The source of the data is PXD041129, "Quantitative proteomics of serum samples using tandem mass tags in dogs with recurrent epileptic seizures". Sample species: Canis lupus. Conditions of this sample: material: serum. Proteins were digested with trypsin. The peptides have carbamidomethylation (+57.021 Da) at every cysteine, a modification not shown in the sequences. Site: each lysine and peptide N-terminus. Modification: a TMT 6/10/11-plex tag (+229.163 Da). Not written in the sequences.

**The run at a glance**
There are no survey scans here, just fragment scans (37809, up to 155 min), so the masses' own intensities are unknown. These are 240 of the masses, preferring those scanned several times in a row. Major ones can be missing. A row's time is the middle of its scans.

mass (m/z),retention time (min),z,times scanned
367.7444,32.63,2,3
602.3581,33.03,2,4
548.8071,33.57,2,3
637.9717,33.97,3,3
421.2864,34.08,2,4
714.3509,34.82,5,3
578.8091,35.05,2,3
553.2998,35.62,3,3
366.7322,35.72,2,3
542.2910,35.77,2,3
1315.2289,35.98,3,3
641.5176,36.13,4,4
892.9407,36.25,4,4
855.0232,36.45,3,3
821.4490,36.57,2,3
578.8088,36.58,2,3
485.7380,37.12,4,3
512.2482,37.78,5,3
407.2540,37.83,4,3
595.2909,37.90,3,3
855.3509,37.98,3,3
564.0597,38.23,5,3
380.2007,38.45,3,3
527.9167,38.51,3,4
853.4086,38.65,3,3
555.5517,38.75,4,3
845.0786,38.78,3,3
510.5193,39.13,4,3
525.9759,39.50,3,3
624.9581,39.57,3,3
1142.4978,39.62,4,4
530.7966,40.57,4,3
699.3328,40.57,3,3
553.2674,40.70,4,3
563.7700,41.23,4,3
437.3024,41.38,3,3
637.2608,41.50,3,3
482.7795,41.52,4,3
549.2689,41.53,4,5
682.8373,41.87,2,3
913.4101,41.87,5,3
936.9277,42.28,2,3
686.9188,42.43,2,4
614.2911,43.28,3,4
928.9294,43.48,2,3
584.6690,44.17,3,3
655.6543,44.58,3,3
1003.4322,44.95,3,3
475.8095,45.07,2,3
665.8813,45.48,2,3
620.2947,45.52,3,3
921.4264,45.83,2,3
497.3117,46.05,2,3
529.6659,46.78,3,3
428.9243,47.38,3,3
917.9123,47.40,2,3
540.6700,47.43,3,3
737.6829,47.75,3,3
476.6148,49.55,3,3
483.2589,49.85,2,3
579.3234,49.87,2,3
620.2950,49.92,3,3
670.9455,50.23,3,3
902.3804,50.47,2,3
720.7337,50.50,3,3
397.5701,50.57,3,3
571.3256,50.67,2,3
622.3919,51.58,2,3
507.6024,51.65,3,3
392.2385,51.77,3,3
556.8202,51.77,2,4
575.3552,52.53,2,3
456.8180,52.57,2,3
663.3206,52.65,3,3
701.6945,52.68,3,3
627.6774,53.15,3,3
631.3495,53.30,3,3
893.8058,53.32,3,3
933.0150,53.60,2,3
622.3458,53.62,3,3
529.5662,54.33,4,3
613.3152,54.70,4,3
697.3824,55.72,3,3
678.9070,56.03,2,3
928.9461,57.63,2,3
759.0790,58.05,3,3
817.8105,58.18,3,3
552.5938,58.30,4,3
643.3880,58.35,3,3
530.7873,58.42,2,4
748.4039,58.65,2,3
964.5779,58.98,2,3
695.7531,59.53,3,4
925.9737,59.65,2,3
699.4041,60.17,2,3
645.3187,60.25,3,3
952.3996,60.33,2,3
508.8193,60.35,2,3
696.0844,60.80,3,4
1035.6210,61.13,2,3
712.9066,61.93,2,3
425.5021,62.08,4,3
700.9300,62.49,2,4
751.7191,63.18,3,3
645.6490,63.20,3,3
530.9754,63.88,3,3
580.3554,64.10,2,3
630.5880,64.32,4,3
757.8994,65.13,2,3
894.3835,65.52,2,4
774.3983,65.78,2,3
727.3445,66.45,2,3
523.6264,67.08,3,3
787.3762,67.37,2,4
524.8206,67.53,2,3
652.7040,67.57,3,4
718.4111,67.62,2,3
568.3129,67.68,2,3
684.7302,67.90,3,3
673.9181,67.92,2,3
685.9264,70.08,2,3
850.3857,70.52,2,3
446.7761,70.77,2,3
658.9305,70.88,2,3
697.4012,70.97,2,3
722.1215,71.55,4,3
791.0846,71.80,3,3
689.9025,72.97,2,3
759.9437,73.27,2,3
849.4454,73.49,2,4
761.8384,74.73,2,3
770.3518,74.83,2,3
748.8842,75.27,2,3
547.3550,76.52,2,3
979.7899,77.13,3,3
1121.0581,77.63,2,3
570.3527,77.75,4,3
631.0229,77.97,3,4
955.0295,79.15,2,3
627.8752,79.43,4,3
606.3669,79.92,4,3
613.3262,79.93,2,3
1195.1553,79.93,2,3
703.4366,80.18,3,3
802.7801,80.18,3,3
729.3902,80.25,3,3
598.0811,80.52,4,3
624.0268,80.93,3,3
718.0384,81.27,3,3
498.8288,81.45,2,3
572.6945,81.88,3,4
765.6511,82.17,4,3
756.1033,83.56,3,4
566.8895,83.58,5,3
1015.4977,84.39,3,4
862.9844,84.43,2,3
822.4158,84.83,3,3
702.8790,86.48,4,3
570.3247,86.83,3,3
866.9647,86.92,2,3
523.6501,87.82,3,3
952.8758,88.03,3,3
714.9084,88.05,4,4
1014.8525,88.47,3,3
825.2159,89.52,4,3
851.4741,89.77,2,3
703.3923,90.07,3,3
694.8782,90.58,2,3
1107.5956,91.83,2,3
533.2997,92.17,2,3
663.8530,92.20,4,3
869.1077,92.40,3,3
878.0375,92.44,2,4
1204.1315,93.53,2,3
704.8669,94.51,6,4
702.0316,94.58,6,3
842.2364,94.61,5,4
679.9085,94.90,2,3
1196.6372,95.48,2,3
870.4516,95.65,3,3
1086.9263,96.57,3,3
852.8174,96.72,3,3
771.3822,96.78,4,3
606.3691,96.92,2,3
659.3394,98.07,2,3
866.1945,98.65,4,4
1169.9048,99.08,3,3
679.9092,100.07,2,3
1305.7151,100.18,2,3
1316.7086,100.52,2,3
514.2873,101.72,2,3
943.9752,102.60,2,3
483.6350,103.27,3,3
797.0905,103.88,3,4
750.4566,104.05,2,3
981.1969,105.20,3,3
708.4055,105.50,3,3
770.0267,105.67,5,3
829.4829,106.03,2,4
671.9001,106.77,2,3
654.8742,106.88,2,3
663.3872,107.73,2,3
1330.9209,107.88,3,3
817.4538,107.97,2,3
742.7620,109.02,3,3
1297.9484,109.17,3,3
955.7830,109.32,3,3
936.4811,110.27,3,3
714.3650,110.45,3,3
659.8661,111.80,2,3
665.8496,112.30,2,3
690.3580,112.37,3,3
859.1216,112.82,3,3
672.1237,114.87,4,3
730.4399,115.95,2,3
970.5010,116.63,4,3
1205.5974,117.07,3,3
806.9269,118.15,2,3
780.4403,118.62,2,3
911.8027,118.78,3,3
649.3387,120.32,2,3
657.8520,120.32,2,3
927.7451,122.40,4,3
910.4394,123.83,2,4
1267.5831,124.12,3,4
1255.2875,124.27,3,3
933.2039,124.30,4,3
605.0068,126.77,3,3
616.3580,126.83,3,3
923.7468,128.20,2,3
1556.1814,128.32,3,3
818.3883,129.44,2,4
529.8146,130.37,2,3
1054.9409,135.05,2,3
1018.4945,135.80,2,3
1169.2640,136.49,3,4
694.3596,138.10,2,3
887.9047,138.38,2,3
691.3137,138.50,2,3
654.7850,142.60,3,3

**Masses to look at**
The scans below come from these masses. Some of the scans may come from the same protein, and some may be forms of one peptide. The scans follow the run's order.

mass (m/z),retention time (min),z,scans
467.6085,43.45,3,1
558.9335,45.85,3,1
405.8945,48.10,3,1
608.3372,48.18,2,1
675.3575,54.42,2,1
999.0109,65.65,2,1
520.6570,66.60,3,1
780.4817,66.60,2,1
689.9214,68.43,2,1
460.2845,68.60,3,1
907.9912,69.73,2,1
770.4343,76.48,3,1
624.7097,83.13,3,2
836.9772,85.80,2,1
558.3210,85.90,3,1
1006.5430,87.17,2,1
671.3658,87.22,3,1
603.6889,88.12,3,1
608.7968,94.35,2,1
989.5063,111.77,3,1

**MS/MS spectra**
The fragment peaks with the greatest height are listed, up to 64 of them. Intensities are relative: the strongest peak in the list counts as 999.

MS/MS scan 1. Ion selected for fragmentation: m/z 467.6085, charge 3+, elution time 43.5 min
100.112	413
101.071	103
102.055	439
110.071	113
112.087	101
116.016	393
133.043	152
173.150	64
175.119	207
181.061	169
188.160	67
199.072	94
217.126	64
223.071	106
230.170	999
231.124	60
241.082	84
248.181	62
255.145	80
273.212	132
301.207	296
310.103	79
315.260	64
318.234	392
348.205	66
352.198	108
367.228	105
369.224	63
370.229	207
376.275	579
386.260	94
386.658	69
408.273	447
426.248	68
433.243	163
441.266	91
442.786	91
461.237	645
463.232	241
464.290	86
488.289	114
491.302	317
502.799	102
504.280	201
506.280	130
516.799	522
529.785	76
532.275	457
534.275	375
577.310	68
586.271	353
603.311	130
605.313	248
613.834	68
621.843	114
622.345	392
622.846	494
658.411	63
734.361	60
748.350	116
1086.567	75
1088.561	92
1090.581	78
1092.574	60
Putative peptide: IKDCGPPR 99%
Peak assignments: 112.09 imm(R-17); 133.04 imm(C(cam)); 175.12 y1; 230.17 tag ion; 255.15 y2-17; 315.26 a1; 352.20 y3-17; 369.22 y3; 408.27 b3(2+); 426.25 y4; 488.29 b4(2+); 516.80 b5(2+); 529.79 y7(2+); 586.27 y5

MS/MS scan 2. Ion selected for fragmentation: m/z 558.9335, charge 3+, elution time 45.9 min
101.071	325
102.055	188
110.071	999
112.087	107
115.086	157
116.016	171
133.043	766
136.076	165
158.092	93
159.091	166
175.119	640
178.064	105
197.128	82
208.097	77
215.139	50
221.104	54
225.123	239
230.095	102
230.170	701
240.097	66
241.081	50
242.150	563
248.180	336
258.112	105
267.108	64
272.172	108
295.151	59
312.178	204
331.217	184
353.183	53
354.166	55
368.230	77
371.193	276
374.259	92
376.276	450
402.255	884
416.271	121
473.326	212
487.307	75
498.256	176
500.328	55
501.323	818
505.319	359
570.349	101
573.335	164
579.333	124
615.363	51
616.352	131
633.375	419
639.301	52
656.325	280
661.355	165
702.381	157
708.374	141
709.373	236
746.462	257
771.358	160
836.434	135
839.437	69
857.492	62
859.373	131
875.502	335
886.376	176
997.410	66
Putative peptide: TAVCQDDGTWHR 99%
Peak assignments: 101.07 imm(Q); 110.07 imm(H); 112.09 imm(R-17); 133.04 imm(C(cam)); 158.09 y1-17; 159.09 imm(W); 175.12 y1; 230.17 tag ion; 295.15 y2-17; 312.18 y2; 331.22 b1; 374.26 a2; 402.26 b2; 473.33 a3; 498.26 y3; 501.32 b3; 639.30 y5-17; 656.33 y5; 661.36 b4; 771.36 y6; 886.38 y7; 997.41 y8-17

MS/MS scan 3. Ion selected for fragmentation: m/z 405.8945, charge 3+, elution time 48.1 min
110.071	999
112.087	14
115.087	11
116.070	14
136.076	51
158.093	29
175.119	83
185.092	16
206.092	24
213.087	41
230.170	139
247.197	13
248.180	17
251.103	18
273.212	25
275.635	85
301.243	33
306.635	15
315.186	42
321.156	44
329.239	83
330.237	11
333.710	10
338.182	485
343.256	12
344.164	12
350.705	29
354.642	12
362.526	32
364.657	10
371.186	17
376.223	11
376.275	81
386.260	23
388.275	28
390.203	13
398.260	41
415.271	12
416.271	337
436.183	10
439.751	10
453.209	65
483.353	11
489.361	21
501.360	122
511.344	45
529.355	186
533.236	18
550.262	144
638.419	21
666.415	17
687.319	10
Putative peptide: VSIHPDYR 99%
Peak assignments: 110.07 imm(H); 112.09 imm(R-17); 136.08 imm(Y); 158.09 y1-17; 175.12 y1; 185.09 PD-28 internal; 213.09 PD internal; 230.17 tag ion; 275.64 y4(2+); 301.24 a1; 321.16 y2-17; 329.24 b1; 333.71 b4(2+); 338.18 y2; 344.16 y5(2+); 388.28 a2; 398.26 b2-18; 416.27 b2; 436.18 y3-17; 439.75 b6(2+); 453.21 y3; 501.36 a3; 511.34 b3-18; 529.36 b3; 533.24 y4-17; 550.26 y4; 638.42 a4; 666.42 b4; 687.32 y5

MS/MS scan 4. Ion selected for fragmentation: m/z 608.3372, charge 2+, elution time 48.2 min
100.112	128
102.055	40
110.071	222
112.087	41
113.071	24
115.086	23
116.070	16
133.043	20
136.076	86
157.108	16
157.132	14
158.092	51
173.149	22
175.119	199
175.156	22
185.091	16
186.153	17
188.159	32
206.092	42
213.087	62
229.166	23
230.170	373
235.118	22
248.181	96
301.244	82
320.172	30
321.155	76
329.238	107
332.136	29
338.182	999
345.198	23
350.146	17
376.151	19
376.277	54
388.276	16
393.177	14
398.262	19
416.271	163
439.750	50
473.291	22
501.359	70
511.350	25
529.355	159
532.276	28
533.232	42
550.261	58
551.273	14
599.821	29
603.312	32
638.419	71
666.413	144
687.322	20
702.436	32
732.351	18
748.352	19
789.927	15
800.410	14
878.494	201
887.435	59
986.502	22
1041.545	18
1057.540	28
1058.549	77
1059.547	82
The same neutral mass as scan 3, in a different charge state and at about the same time. Shared peaks include that scan's b2, b3, b4, b6(2+), y1, y2, y4 and y5.
Putative peptide: VSIHPDYR 99%
Peak assignments: 110.07 imm(H); 112.09 imm(R-17); 136.08 imm(Y); 157.11 y1-18; 158.09 y1-17; 175.12 y1; 185.09 PD-28 internal; 213.09 PD internal; 230.17 tag ion; 235.12 HP internal; 301.24 a1; 320.17 y2-18; 321.16 y2-17; 329.24 b1; 338.18 y2; 350.15 HPD internal; 376.15 PDY internal; 388.28 a2; 398.26 b2-18; 416.27 b2; 439.75 b6(2+); 501.36 a3; 529.36 b3; 533.23 y4-17; 550.26 y4; 599.82 parent-17(2+); 638.42 a4; 666.41 b4; 687.32 y5; 800.41 y6; 878.49 b6; 887.44 y7

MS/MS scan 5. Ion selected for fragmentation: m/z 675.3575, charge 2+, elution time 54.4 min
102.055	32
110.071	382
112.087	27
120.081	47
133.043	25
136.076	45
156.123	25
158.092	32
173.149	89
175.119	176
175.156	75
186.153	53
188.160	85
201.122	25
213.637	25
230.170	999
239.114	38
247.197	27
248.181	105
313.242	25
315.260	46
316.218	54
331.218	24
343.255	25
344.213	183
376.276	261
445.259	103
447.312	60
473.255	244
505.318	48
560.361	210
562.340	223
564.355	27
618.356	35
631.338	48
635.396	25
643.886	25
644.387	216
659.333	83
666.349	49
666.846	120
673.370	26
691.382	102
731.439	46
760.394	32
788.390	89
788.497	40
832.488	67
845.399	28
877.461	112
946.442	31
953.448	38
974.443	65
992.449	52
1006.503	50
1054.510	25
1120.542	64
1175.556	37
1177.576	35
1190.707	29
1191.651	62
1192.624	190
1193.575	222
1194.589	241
Putative peptide: NEWEGEK 99%
Peak assignments: 102.06 imm(E); 230.17 tag ion; 316.22 a1; 344.21 b1; 376.28 y1; 445.26 a2; 473.26 b2; 505.32 y2; 562.34 y3; 631.34 a3; 659.33 b3; 666.35 parent-18(2+); 666.85 parent-17(2+); 673.37 y4-18; 691.38 y4; 845.40 b5; 877.46 y5; 946.44 a6; 974.44 b6; 1006.50 y6

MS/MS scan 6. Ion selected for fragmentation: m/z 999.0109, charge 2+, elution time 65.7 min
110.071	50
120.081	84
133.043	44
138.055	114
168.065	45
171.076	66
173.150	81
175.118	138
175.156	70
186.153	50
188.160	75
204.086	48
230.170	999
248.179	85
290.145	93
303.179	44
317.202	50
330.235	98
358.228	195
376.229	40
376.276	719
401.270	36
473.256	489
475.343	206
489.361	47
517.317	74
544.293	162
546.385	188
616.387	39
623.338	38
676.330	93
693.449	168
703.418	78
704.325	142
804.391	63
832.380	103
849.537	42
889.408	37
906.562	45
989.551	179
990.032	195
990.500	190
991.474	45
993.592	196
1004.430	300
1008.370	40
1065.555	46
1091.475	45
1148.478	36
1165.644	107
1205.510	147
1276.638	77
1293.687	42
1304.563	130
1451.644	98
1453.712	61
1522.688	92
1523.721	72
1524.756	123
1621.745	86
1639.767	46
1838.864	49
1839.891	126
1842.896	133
Putative peptide: QDACQGDSGGVFAVK 99%
Peak assignments: 120.08 imm(F); 133.04 imm(C(cam)); 230.17 tag ion; 330.24 a1; 358.23 b1; 376.28 y1; 473.26 b2; 475.34 y2; 544.29 b3; 546.39 y3; 676.33 a4; 693.45 y4; 704.33 b4; 804.39 a5; 832.38 b5; 849.54 y6; 889.41 b6; 906.56 y7; 990.50 parent-17(2+); 993.59 y8; 1004.43 b7; 1091.48 b8; 1148.48 b9; 1165.64 y10; 1205.51 b10; 1293.69 y11; 1304.56 b11; 1451.64 b12; 1453.71 y12; 1522.69 b13; 1524.76 y13; 1621.75 b14

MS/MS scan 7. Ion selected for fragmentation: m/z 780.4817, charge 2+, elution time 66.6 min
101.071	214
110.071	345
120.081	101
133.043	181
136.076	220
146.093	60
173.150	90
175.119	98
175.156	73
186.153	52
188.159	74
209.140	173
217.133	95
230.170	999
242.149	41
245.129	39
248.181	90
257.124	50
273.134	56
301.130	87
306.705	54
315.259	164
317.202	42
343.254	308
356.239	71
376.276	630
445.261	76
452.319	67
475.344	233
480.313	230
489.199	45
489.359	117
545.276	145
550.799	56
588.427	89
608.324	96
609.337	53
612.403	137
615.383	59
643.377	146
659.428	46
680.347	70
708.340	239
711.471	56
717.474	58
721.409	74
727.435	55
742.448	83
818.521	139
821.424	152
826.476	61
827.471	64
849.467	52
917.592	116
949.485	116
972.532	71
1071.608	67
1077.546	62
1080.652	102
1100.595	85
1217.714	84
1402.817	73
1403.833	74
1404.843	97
Putative peptide: LHYVTEVIK 99%
Peak assignments: 110.07 imm(H); 136.08 imm(Y); 230.17 tag ion; 315.26 a1; 343.25 b1; 376.28 y1; 452.32 a2; 480.31 b2; 489.36 y2; 588.43 y3; 615.38 a3; 643.38 b3; 717.47 y4; 742.45 b4; 818.52 y5; 917.59 y6; 972.53 b6; 1071.61 b7; 1080.65 y7; 1217.71 y8

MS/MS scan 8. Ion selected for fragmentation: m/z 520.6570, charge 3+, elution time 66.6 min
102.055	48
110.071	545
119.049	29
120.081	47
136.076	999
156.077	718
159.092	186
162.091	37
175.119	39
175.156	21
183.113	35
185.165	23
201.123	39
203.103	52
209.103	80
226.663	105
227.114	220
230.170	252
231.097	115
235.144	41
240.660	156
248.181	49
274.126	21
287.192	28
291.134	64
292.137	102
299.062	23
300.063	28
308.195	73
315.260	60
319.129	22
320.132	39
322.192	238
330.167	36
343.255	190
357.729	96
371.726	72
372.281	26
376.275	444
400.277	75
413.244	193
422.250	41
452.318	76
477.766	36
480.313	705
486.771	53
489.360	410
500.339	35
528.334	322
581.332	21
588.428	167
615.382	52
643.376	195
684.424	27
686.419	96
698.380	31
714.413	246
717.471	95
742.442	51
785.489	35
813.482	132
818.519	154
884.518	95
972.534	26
Same neutral mass as scan 7, at another charge and at about the same time. The peaks in common include scan 7's b3, b4, b6, y1, y2, y3, y4 and y5.
Putative peptide: LHYVTEVIK 99%
Peak assignments: 102.06 imm(E); 110.07 imm(H); 136.08 imm(Y); 183.11 VT-18 internal; 201.12 VT internal; 203.10 TE-28 internal; 230.17 tag ion; 231.10 TE internal; 240.66 b2(2+); 315.26 a1; 322.19 b3(2+); 330.17 VTE internal; 343.26 b1; 371.73 b4(2+); 376.28 y1; 413.24 b5-18(2+); 422.25 b5(2+); 452.32 a2; 477.77 b6-18(2+); 480.31 b2; 486.77 b6(2+); 489.36 y2; 588.43 y3; 615.38 a3; 643.38 b3; 717.47 y4; 742.44 b4; 818.52 y5; 972.53 b6

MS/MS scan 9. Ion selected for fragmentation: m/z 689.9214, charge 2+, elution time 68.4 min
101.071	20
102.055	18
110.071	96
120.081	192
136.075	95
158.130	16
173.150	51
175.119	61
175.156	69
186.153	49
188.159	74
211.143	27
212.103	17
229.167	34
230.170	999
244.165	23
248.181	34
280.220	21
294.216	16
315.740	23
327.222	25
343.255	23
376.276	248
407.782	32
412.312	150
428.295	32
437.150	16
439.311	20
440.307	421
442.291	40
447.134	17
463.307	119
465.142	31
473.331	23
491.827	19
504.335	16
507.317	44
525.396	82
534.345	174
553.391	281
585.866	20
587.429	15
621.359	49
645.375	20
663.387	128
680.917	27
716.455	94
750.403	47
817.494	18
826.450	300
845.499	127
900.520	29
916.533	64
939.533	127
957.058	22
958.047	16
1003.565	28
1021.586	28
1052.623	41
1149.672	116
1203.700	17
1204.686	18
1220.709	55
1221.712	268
Putative peptide: PLIYEASK 99%
Peak assignments: 102.06 imm(E); 136.08 imm(Y); 230.17 tag ion; 327.22 b1; 376.28 y1; 412.31 a2; 440.31 b2; 463.31 y2; 525.40 a3; 534.35 y3; 553.39 b3; 645.38 y4-18; 663.39 y4; 680.92 parent-18(2+); 716.46 b4; 826.45 y5; 845.50 b5; 916.53 b6; 939.53 y6; 1003.57 b7; 1052.62 y7

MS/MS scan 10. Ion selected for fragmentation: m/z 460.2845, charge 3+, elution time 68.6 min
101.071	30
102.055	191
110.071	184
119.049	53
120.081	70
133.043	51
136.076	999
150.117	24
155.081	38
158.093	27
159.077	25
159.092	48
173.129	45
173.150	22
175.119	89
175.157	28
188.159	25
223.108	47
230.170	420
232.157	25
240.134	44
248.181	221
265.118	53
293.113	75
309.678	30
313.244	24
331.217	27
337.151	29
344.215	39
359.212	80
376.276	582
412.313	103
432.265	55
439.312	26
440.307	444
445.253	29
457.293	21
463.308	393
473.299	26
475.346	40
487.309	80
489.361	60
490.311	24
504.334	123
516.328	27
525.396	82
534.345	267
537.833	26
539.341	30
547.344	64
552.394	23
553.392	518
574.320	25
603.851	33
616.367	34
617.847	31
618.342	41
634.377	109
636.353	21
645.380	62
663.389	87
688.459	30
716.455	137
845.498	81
Same neutral mass as scan 9, at another charge and at about the same time. Shared peaks include scan 9's b2, b3, b4, b5, y1, y2, y3 and y4.
Putative peptide: PLIYEASK 99%
Peak assignments: 102.06 imm(E); 136.08 imm(Y); 159.08 AS internal; 230.17 tag ion; 232.16 y2(2+); 265.12 YE-28 internal; 293.11 YE internal; 376.28 y1; 412.31 a2; 440.31 b2; 463.31 y2; 525.40 a3; 534.35 y3; 553.39 b3; 645.38 y4-18; 663.39 y4; 688.46 a4; 716.46 b4; 845.50 b5

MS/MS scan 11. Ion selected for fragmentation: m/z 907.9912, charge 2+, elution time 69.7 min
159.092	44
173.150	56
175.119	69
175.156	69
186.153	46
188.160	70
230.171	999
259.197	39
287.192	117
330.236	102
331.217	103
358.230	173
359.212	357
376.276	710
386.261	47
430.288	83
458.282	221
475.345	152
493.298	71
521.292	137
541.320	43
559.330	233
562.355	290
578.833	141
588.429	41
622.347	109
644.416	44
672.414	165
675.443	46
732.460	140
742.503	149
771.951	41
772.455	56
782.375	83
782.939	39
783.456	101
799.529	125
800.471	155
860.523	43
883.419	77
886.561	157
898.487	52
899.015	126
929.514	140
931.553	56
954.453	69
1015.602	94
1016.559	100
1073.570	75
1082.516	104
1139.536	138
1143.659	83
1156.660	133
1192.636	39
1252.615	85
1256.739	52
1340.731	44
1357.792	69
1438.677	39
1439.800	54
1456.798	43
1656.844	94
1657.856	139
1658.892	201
Putative peptide: GAYTCTAQGIWK with an M+1 precursor 99%
Peak assignments: 159.09 imm(W); 230.17 tag ion; 259.20 a1; 287.19 b1; 330.24 a2; 358.23 b2; 376.28 y1; 493.30 a3; 521.29 b3; 562.36 y2; 675.44 y3; 732.46 y4; 782.38 b5; 860.52 y5; 883.42 b6; 898.49 parent-18(2+); 931.55 y6; 954.45 b7; 1082.52 b8; 1139.54 b9; 1192.64 y8; 1252.62 b10

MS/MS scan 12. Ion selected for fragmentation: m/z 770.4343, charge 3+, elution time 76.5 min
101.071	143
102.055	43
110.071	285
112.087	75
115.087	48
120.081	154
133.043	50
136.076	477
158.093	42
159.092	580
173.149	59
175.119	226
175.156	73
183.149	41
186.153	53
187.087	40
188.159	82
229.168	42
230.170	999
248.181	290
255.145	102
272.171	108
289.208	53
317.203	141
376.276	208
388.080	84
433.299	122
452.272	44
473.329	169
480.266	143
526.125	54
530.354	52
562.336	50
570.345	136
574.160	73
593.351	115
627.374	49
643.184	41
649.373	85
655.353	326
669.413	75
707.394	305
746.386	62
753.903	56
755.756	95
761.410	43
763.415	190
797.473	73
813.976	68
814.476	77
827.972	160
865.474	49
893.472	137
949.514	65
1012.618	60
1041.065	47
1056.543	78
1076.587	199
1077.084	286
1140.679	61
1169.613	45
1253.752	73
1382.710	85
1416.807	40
Putative peptide: SYLNWYLQKPGQTPR 99%
Peak assignments: 101.07 imm(Q); 112.09 imm(R-17); 136.08 imm(Y); 158.09 y1-17; 159.09 imm(W); 175.12 y1; 230.17 tag ion; 255.15 y2-17; 272.17 y2; 289.21 a1; 317.20 b1; 452.27 a2; 480.27 b2; 593.35 b3; 627.37 y9(2+); 655.35 y6; 707.39 b4; 827.97 b9(2+); 865.47 a5; 893.47 b5; 1012.62 y7; 1056.54 b6; 1140.68 y8; 1169.61 b7; 1253.75 y9; 1416.81 y10

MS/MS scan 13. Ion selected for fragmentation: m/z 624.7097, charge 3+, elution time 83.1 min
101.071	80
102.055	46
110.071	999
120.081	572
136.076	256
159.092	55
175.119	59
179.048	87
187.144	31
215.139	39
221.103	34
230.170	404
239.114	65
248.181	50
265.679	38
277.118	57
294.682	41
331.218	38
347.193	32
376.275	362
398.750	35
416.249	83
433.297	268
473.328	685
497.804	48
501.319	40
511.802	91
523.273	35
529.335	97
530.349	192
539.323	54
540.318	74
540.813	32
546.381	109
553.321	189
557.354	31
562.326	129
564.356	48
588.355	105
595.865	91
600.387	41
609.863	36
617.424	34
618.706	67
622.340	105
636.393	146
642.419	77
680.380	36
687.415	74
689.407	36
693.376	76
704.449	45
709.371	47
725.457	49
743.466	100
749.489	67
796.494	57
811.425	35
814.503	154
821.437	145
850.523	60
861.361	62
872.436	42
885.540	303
Putative peptide: WILTAAHTLYPK 99%
Peak assignments: 110.07 imm(H); 136.08 imm(Y); 159.09 imm(W); 187.14 LT-28 internal; 215.14 LT internal; 221.10 HT-18 internal; 230.17 tag ion; 239.11 HT internal; 376.28 y1; 416.25 b1; 473.33 y2; 511.80 b7(2+); 529.34 b2; 553.32 b8-18(2+); 562.33 b8(2+); 609.86 b9-18(2+); 618.71 parent-18(3+); 636.39 y3; 642.42 b3; 725.46 b4-18; 743.47 b4; 796.49 b5-18; 814.50 b5; 850.52 y5; 885.54 b6

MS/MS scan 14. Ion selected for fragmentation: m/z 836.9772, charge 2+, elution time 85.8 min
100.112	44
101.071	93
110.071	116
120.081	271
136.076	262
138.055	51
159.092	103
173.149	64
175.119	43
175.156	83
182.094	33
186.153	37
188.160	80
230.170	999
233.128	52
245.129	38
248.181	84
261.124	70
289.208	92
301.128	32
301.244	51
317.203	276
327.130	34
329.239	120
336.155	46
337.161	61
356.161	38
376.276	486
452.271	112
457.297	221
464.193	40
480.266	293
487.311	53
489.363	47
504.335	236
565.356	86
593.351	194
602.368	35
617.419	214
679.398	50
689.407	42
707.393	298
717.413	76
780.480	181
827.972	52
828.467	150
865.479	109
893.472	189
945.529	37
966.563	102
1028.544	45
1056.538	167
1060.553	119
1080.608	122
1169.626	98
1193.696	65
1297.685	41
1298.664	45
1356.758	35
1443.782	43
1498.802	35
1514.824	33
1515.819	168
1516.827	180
Relative to scan 12, this peptide measures about 636.34 Da lighter. The peaks in common include scan 12's b1, b2, b3, b4, b5, b6 and b7. Moved by the same mass: that scan's y7 to 376.28 (y1 here), y8 to 504.34 (y2 here), y9 to 617.42 (y3 here), y10 to 780.48 (y4 here).
Putative peptide: SYLNWYLQK 99%
Peak assignments: 101.07 imm(Q); 136.08 imm(Y); 159.09 imm(W); 230.17 tag ion; 289.21 a1; 301.13 NW internal; 317.20 b1; 376.28 y1; 452.27 a2; 464.19 NWY internal; 480.27 b2; 487.31 y2-17; 504.34 y2; 565.36 a3; 593.35 b3; 617.42 y3; 679.40 a4; 707.39 b4; 780.48 y4; 827.97 parent-18(2+); 828.47 parent-17(2+); 865.48 a5; 893.47 b5; 966.56 y5; 1028.54 a6; 1056.54 b6; 1080.61 y6; 1169.63 b7; 1193.70 y7; 1297.69 b8; 1356.76 y8

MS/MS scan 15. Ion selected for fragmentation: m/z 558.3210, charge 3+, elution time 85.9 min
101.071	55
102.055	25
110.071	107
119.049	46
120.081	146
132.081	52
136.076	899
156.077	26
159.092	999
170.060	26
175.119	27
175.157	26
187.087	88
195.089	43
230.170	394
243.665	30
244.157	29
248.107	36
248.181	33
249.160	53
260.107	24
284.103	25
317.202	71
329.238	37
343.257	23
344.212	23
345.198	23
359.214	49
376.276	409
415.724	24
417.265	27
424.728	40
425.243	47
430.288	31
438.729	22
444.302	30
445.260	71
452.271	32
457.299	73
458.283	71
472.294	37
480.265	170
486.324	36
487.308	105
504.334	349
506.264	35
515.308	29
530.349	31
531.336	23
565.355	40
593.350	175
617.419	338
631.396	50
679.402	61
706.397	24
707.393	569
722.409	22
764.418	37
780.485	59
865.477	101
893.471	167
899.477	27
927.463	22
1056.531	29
The same neutral mass as scan 14, at another charge and at about the same time. The peaks in common include that scan's b3, b4, b5, b6, y1, y2, y3 and y4.
Putative peptide: SYLNWYLQK 99%
Peak assignments: 101.07 imm(Q); 136.08 imm(Y); 159.09 imm(W); 230.17 tag ion; 244.16 y2-17(2+); 317.20 b1; 376.28 y1; 452.27 a2; 480.27 b2; 486.32 y2-18; 487.31 y2-17; 504.33 y2; 565.36 a3; 593.35 b3; 617.42 y3; 679.40 a4; 707.39 b4; 780.49 y4; 865.48 a5; 893.47 b5; 1056.53 b6

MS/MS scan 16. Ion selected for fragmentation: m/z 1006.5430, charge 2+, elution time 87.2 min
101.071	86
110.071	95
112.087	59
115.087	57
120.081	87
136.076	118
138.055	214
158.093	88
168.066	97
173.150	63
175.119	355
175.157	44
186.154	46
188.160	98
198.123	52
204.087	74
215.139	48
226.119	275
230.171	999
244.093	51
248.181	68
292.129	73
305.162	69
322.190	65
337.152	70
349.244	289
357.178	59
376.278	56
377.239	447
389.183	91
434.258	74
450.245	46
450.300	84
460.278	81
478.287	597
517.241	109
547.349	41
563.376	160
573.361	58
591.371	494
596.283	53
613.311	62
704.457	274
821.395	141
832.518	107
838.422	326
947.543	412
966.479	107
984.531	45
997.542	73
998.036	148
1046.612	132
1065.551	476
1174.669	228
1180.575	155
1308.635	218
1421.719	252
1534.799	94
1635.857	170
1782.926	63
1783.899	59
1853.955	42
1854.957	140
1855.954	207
Putative peptide: FTIIQDVQPQYQFR 99%
Peak assignments: 101.07 imm(Q); 112.09 imm(R-17); 120.08 imm(F); 136.08 imm(Y); 158.09 y1-17; 175.12 y1; 198.12 QP-28 internal; 215.14 TI internal; 226.12 QP internal; 230.17 tag ion; 244.09 QD internal; 292.13 QY internal; 305.16 y2-17; 322.19 y2; 349.24 a1; 357.18 IQD internal; 377.24 b1; 389.18 PQY internal; 450.25 y3; 460.28 b2-18; 478.29 b2; 517.24 QPQY internal; 563.38 a3; 573.36 b3-18; 591.37 b3; 596.28 y4-17; 613.31 y4; 704.46 b4; 821.40 y6-17; 832.52 b5; 838.42 y6; 947.54 b6; 966.48 y7; 997.54 parent-18(2+); 998.04 parent-17(2+); 1046.61 b7; 1065.55 y8; 1174.67 b8; 1180.58 y9; 1308.64 y10; 1421.72 y11; 1534.80 y12; 1635.86 y13

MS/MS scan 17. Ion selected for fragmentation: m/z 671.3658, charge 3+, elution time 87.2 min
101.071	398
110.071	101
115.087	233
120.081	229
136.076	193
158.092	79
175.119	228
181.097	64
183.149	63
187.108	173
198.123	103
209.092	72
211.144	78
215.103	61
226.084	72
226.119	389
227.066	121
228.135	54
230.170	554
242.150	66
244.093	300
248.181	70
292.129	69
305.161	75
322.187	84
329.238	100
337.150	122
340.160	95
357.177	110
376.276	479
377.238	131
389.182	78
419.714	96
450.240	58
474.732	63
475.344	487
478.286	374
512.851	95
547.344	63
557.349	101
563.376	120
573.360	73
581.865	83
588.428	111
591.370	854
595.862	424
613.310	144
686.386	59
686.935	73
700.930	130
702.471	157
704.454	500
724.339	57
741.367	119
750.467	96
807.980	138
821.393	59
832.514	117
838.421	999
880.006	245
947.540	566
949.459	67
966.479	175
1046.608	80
Same neutral mass as scan 16, in a different charge state and at about the same time. Recurring here: scan 16's b5, b6, b7, y1, y2, y4, y6 and y7.
Putative peptide: FTIIQDVQPQYQFR 99%
Peak assignments: 101.07 imm(Q); 120.08 imm(F); 136.08 imm(Y); 158.09 y1-17; 175.12 y1; 187.11 DV-28 internal; 198.12 QP-28 internal; 215.10 DV internal; 226.12 QP internal; 228.14 VQ internal; 230.17 tag ion; 242.15 IQ internal; 244.09 QD internal; 292.13 QY internal; 305.16 y2-17; 322.19 y2; 357.18 IQD internal; 377.24 b1; 389.18 PQY internal; 419.71 y6(2+); 478.29 b2; 563.38 a3; 573.36 b3-18; 591.37 b3; 613.31 y4; 704.45 b4; 724.34 y5-17; 741.37 y5; 821.39 y6-17; 832.51 b5; 838.42 y6; 947.54 b6; 949.46 y7-17; 966.48 y7; 1046.61 b7

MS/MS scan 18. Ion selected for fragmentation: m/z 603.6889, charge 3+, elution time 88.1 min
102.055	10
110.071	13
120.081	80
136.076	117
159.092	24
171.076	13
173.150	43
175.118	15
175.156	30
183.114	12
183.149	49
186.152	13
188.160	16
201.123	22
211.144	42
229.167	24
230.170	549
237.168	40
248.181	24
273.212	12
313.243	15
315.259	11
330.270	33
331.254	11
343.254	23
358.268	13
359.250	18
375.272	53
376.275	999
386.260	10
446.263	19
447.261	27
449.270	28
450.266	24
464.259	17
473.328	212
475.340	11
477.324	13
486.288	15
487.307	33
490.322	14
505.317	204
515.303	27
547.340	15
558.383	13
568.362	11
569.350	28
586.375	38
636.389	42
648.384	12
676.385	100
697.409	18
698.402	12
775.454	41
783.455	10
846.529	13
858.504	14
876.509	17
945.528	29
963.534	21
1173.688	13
Putative peptide: LFGEVTSPLYPK 99%
Peak assignments: 102.06 imm(E); 120.08 imm(F); 136.08 imm(Y); 183.11 VT-18 internal; 183.15 PL-28 internal; 201.12 VT internal; 211.14 PL internal; 230.17 tag ion; 237.17 y2(2+); 315.26 a1; 343.25 b1; 358.27 y1-18; 359.25 y1-17; 376.28 y1; 473.33 y2; 490.32 b2; 547.34 b3; 636.39 y3; 676.39 b4; 775.45 b5; 846.53 y5; 876.51 b6; 945.53 b7-18; 963.53 b7

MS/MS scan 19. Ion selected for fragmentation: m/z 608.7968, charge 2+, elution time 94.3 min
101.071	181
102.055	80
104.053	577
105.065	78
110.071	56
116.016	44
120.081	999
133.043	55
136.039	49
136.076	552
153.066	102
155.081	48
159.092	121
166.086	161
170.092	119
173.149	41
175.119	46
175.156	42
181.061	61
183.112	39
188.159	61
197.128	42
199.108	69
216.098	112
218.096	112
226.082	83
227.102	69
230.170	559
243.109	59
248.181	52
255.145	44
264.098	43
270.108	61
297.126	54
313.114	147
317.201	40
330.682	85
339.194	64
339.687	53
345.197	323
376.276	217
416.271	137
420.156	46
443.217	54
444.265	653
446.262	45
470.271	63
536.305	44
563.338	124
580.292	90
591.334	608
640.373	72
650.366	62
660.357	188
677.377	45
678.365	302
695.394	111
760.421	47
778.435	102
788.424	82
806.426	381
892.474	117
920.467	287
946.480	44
Putative peptide: DVFSQNMF 99%
Peak assignments: 101.07 imm(Q); 104.05 imm(M); 120.08 imm(F); 166.09 y1; 216.10 SQ internal; 230.17 tag ion; 243.11 QN internal; 297.13 y2; 317.20 a1; 345.20 b1; 416.27 a2; 444.27 b2; 563.34 a3; 591.33 b3; 650.37 a4; 660.36 b4-18; 678.37 b4; 806.43 b5; 892.47 a6; 920.47 b6

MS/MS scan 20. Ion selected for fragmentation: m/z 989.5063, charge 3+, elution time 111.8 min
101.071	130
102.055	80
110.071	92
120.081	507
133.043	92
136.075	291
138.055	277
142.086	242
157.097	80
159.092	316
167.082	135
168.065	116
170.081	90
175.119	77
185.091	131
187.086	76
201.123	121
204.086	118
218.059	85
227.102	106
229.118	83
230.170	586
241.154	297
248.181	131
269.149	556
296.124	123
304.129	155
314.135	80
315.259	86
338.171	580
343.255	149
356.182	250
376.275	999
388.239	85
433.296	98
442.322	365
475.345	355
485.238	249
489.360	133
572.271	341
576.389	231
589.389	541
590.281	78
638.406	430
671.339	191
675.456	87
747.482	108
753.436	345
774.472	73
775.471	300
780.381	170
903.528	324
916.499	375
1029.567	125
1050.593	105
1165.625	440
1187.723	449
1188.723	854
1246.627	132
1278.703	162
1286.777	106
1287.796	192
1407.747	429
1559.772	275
Putative peptide: LVFWQFDLEPSEGCLYDYVK 99%
Peak assignments: 101.07 imm(Q); 102.06 imm(E); 120.08 imm(F); 133.04 imm(C(cam)); 136.08 imm(Y); 157.10 PS-28 internal; 159.09 imm(W); 167.08 PS-18 internal; 185.09 PS internal; 201.12 DL-28 internal; 218.06 GC internal; 227.10 EP internal; 229.12 DL internal; 230.17 tag ion; 296.12 EPS-18 internal; 314.14 EPS internal; 315.26 a1; 343.26 b1; 376.28 y1; 442.32 b2; 475.35 y2; 589.39 b3; 638.41 y3; 753.44 y4; 775.47 b4; 780.38 y11(2+); 903.53 b5; 916.50 y5; 1029.57 y6; 1050.59 b6; 1165.63 b7; 1246.63 y8; 1278.70 b8; 1407.75 b9; 1559.77 y11

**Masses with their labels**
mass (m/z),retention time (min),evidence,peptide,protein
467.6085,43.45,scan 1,IKDCGPPR,Complement C1r subcomponent (A0A8C0Z4Z5)
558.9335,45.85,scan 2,TAVCQDDGTWHR,Complement C1r subcomponent (A0A8C0Z4Z5)
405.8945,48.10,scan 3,VSIHPDYR,Complement C1r subcomponent (A0A8C0Z4Z5)
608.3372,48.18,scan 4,VSIHPDYR,Complement C1r subcomponent (A0A8C0Z4Z5)
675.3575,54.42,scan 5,NEWEGEK,Complement C1r subcomponent (A0A8C0Z4Z5)
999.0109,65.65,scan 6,QDACQGDSGGVFAVK,Complement C1r subcomponent (A0A8C0Z4Z5)
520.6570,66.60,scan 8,LHYVTEVIK,Complement C1r subcomponent (A0A8C0Z4Z5)
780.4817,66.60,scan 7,LHYVTEVIK,Complement C1r subcomponent (A0A8C0Z4Z5)
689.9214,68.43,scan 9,PLIYEASK,Ig-like domain-containing protein (A0A8C0SLK7)
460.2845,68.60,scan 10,PLIYEASK,Ig-like domain-containing protein (A0A8C0SLK7)
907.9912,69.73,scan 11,GAYTCTAQGIWK with an M+1 precursor,Complement C1r subcomponent (A0A8C0Z4Z5)
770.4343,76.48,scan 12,SYLNWYLQKPGQTPR,Ig-like domain-containing protein (A0A8C0SLK7)
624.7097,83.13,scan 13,WILTAAHTLYPK,Complement C1r subcomponent (A0A8C0Z4Z5)
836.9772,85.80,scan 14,SYLNWYLQK,Ig-like domain-containing protein (A0A8C0SLK7)
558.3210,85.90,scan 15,SYLNWYLQK,Ig-like domain-containing protein (A0A8C0SLK7)
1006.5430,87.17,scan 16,FTIIQDVQPQYQFR,Complement C1r subcomponent (A0A8C0Z4Z5)
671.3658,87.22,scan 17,FTIIQDVQPQYQFR,Complement C1r subcomponent (A0A8C0Z4Z5)
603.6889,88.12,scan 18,LFGEVTSPLYPK,Complement C1r subcomponent (A0A8C0Z4Z5)
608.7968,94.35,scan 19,DVFSQNMF,Complement C1r subcomponent (A0A8C0Z4Z5)
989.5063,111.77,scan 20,LVFWQFDLEPSEGCLYDYVK,Complement C1r subcomponent (A0A8C0Z4Z5)

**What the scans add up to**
- Scans 1, 2, 3, 4, 5, 6, 7, 8, 11, 13, 16, 17, 18, 19 and 20: 12 peptides of Complement C1r subcomponent (A0A8C0Z4Z5). These scans cover residues 100-111, 133-152, 375-383, 393-406, 430-441, 448-455, 500-518, 571-582, 615-622, 706-713 and 722-736 of its 780 residues.
- Scans 9, 10, 12, 14 and 15: 3 peptides of Ig-like domain-containing protein (A0A8C0SLK7). These scans cover residues 56-78 of its 162 residues.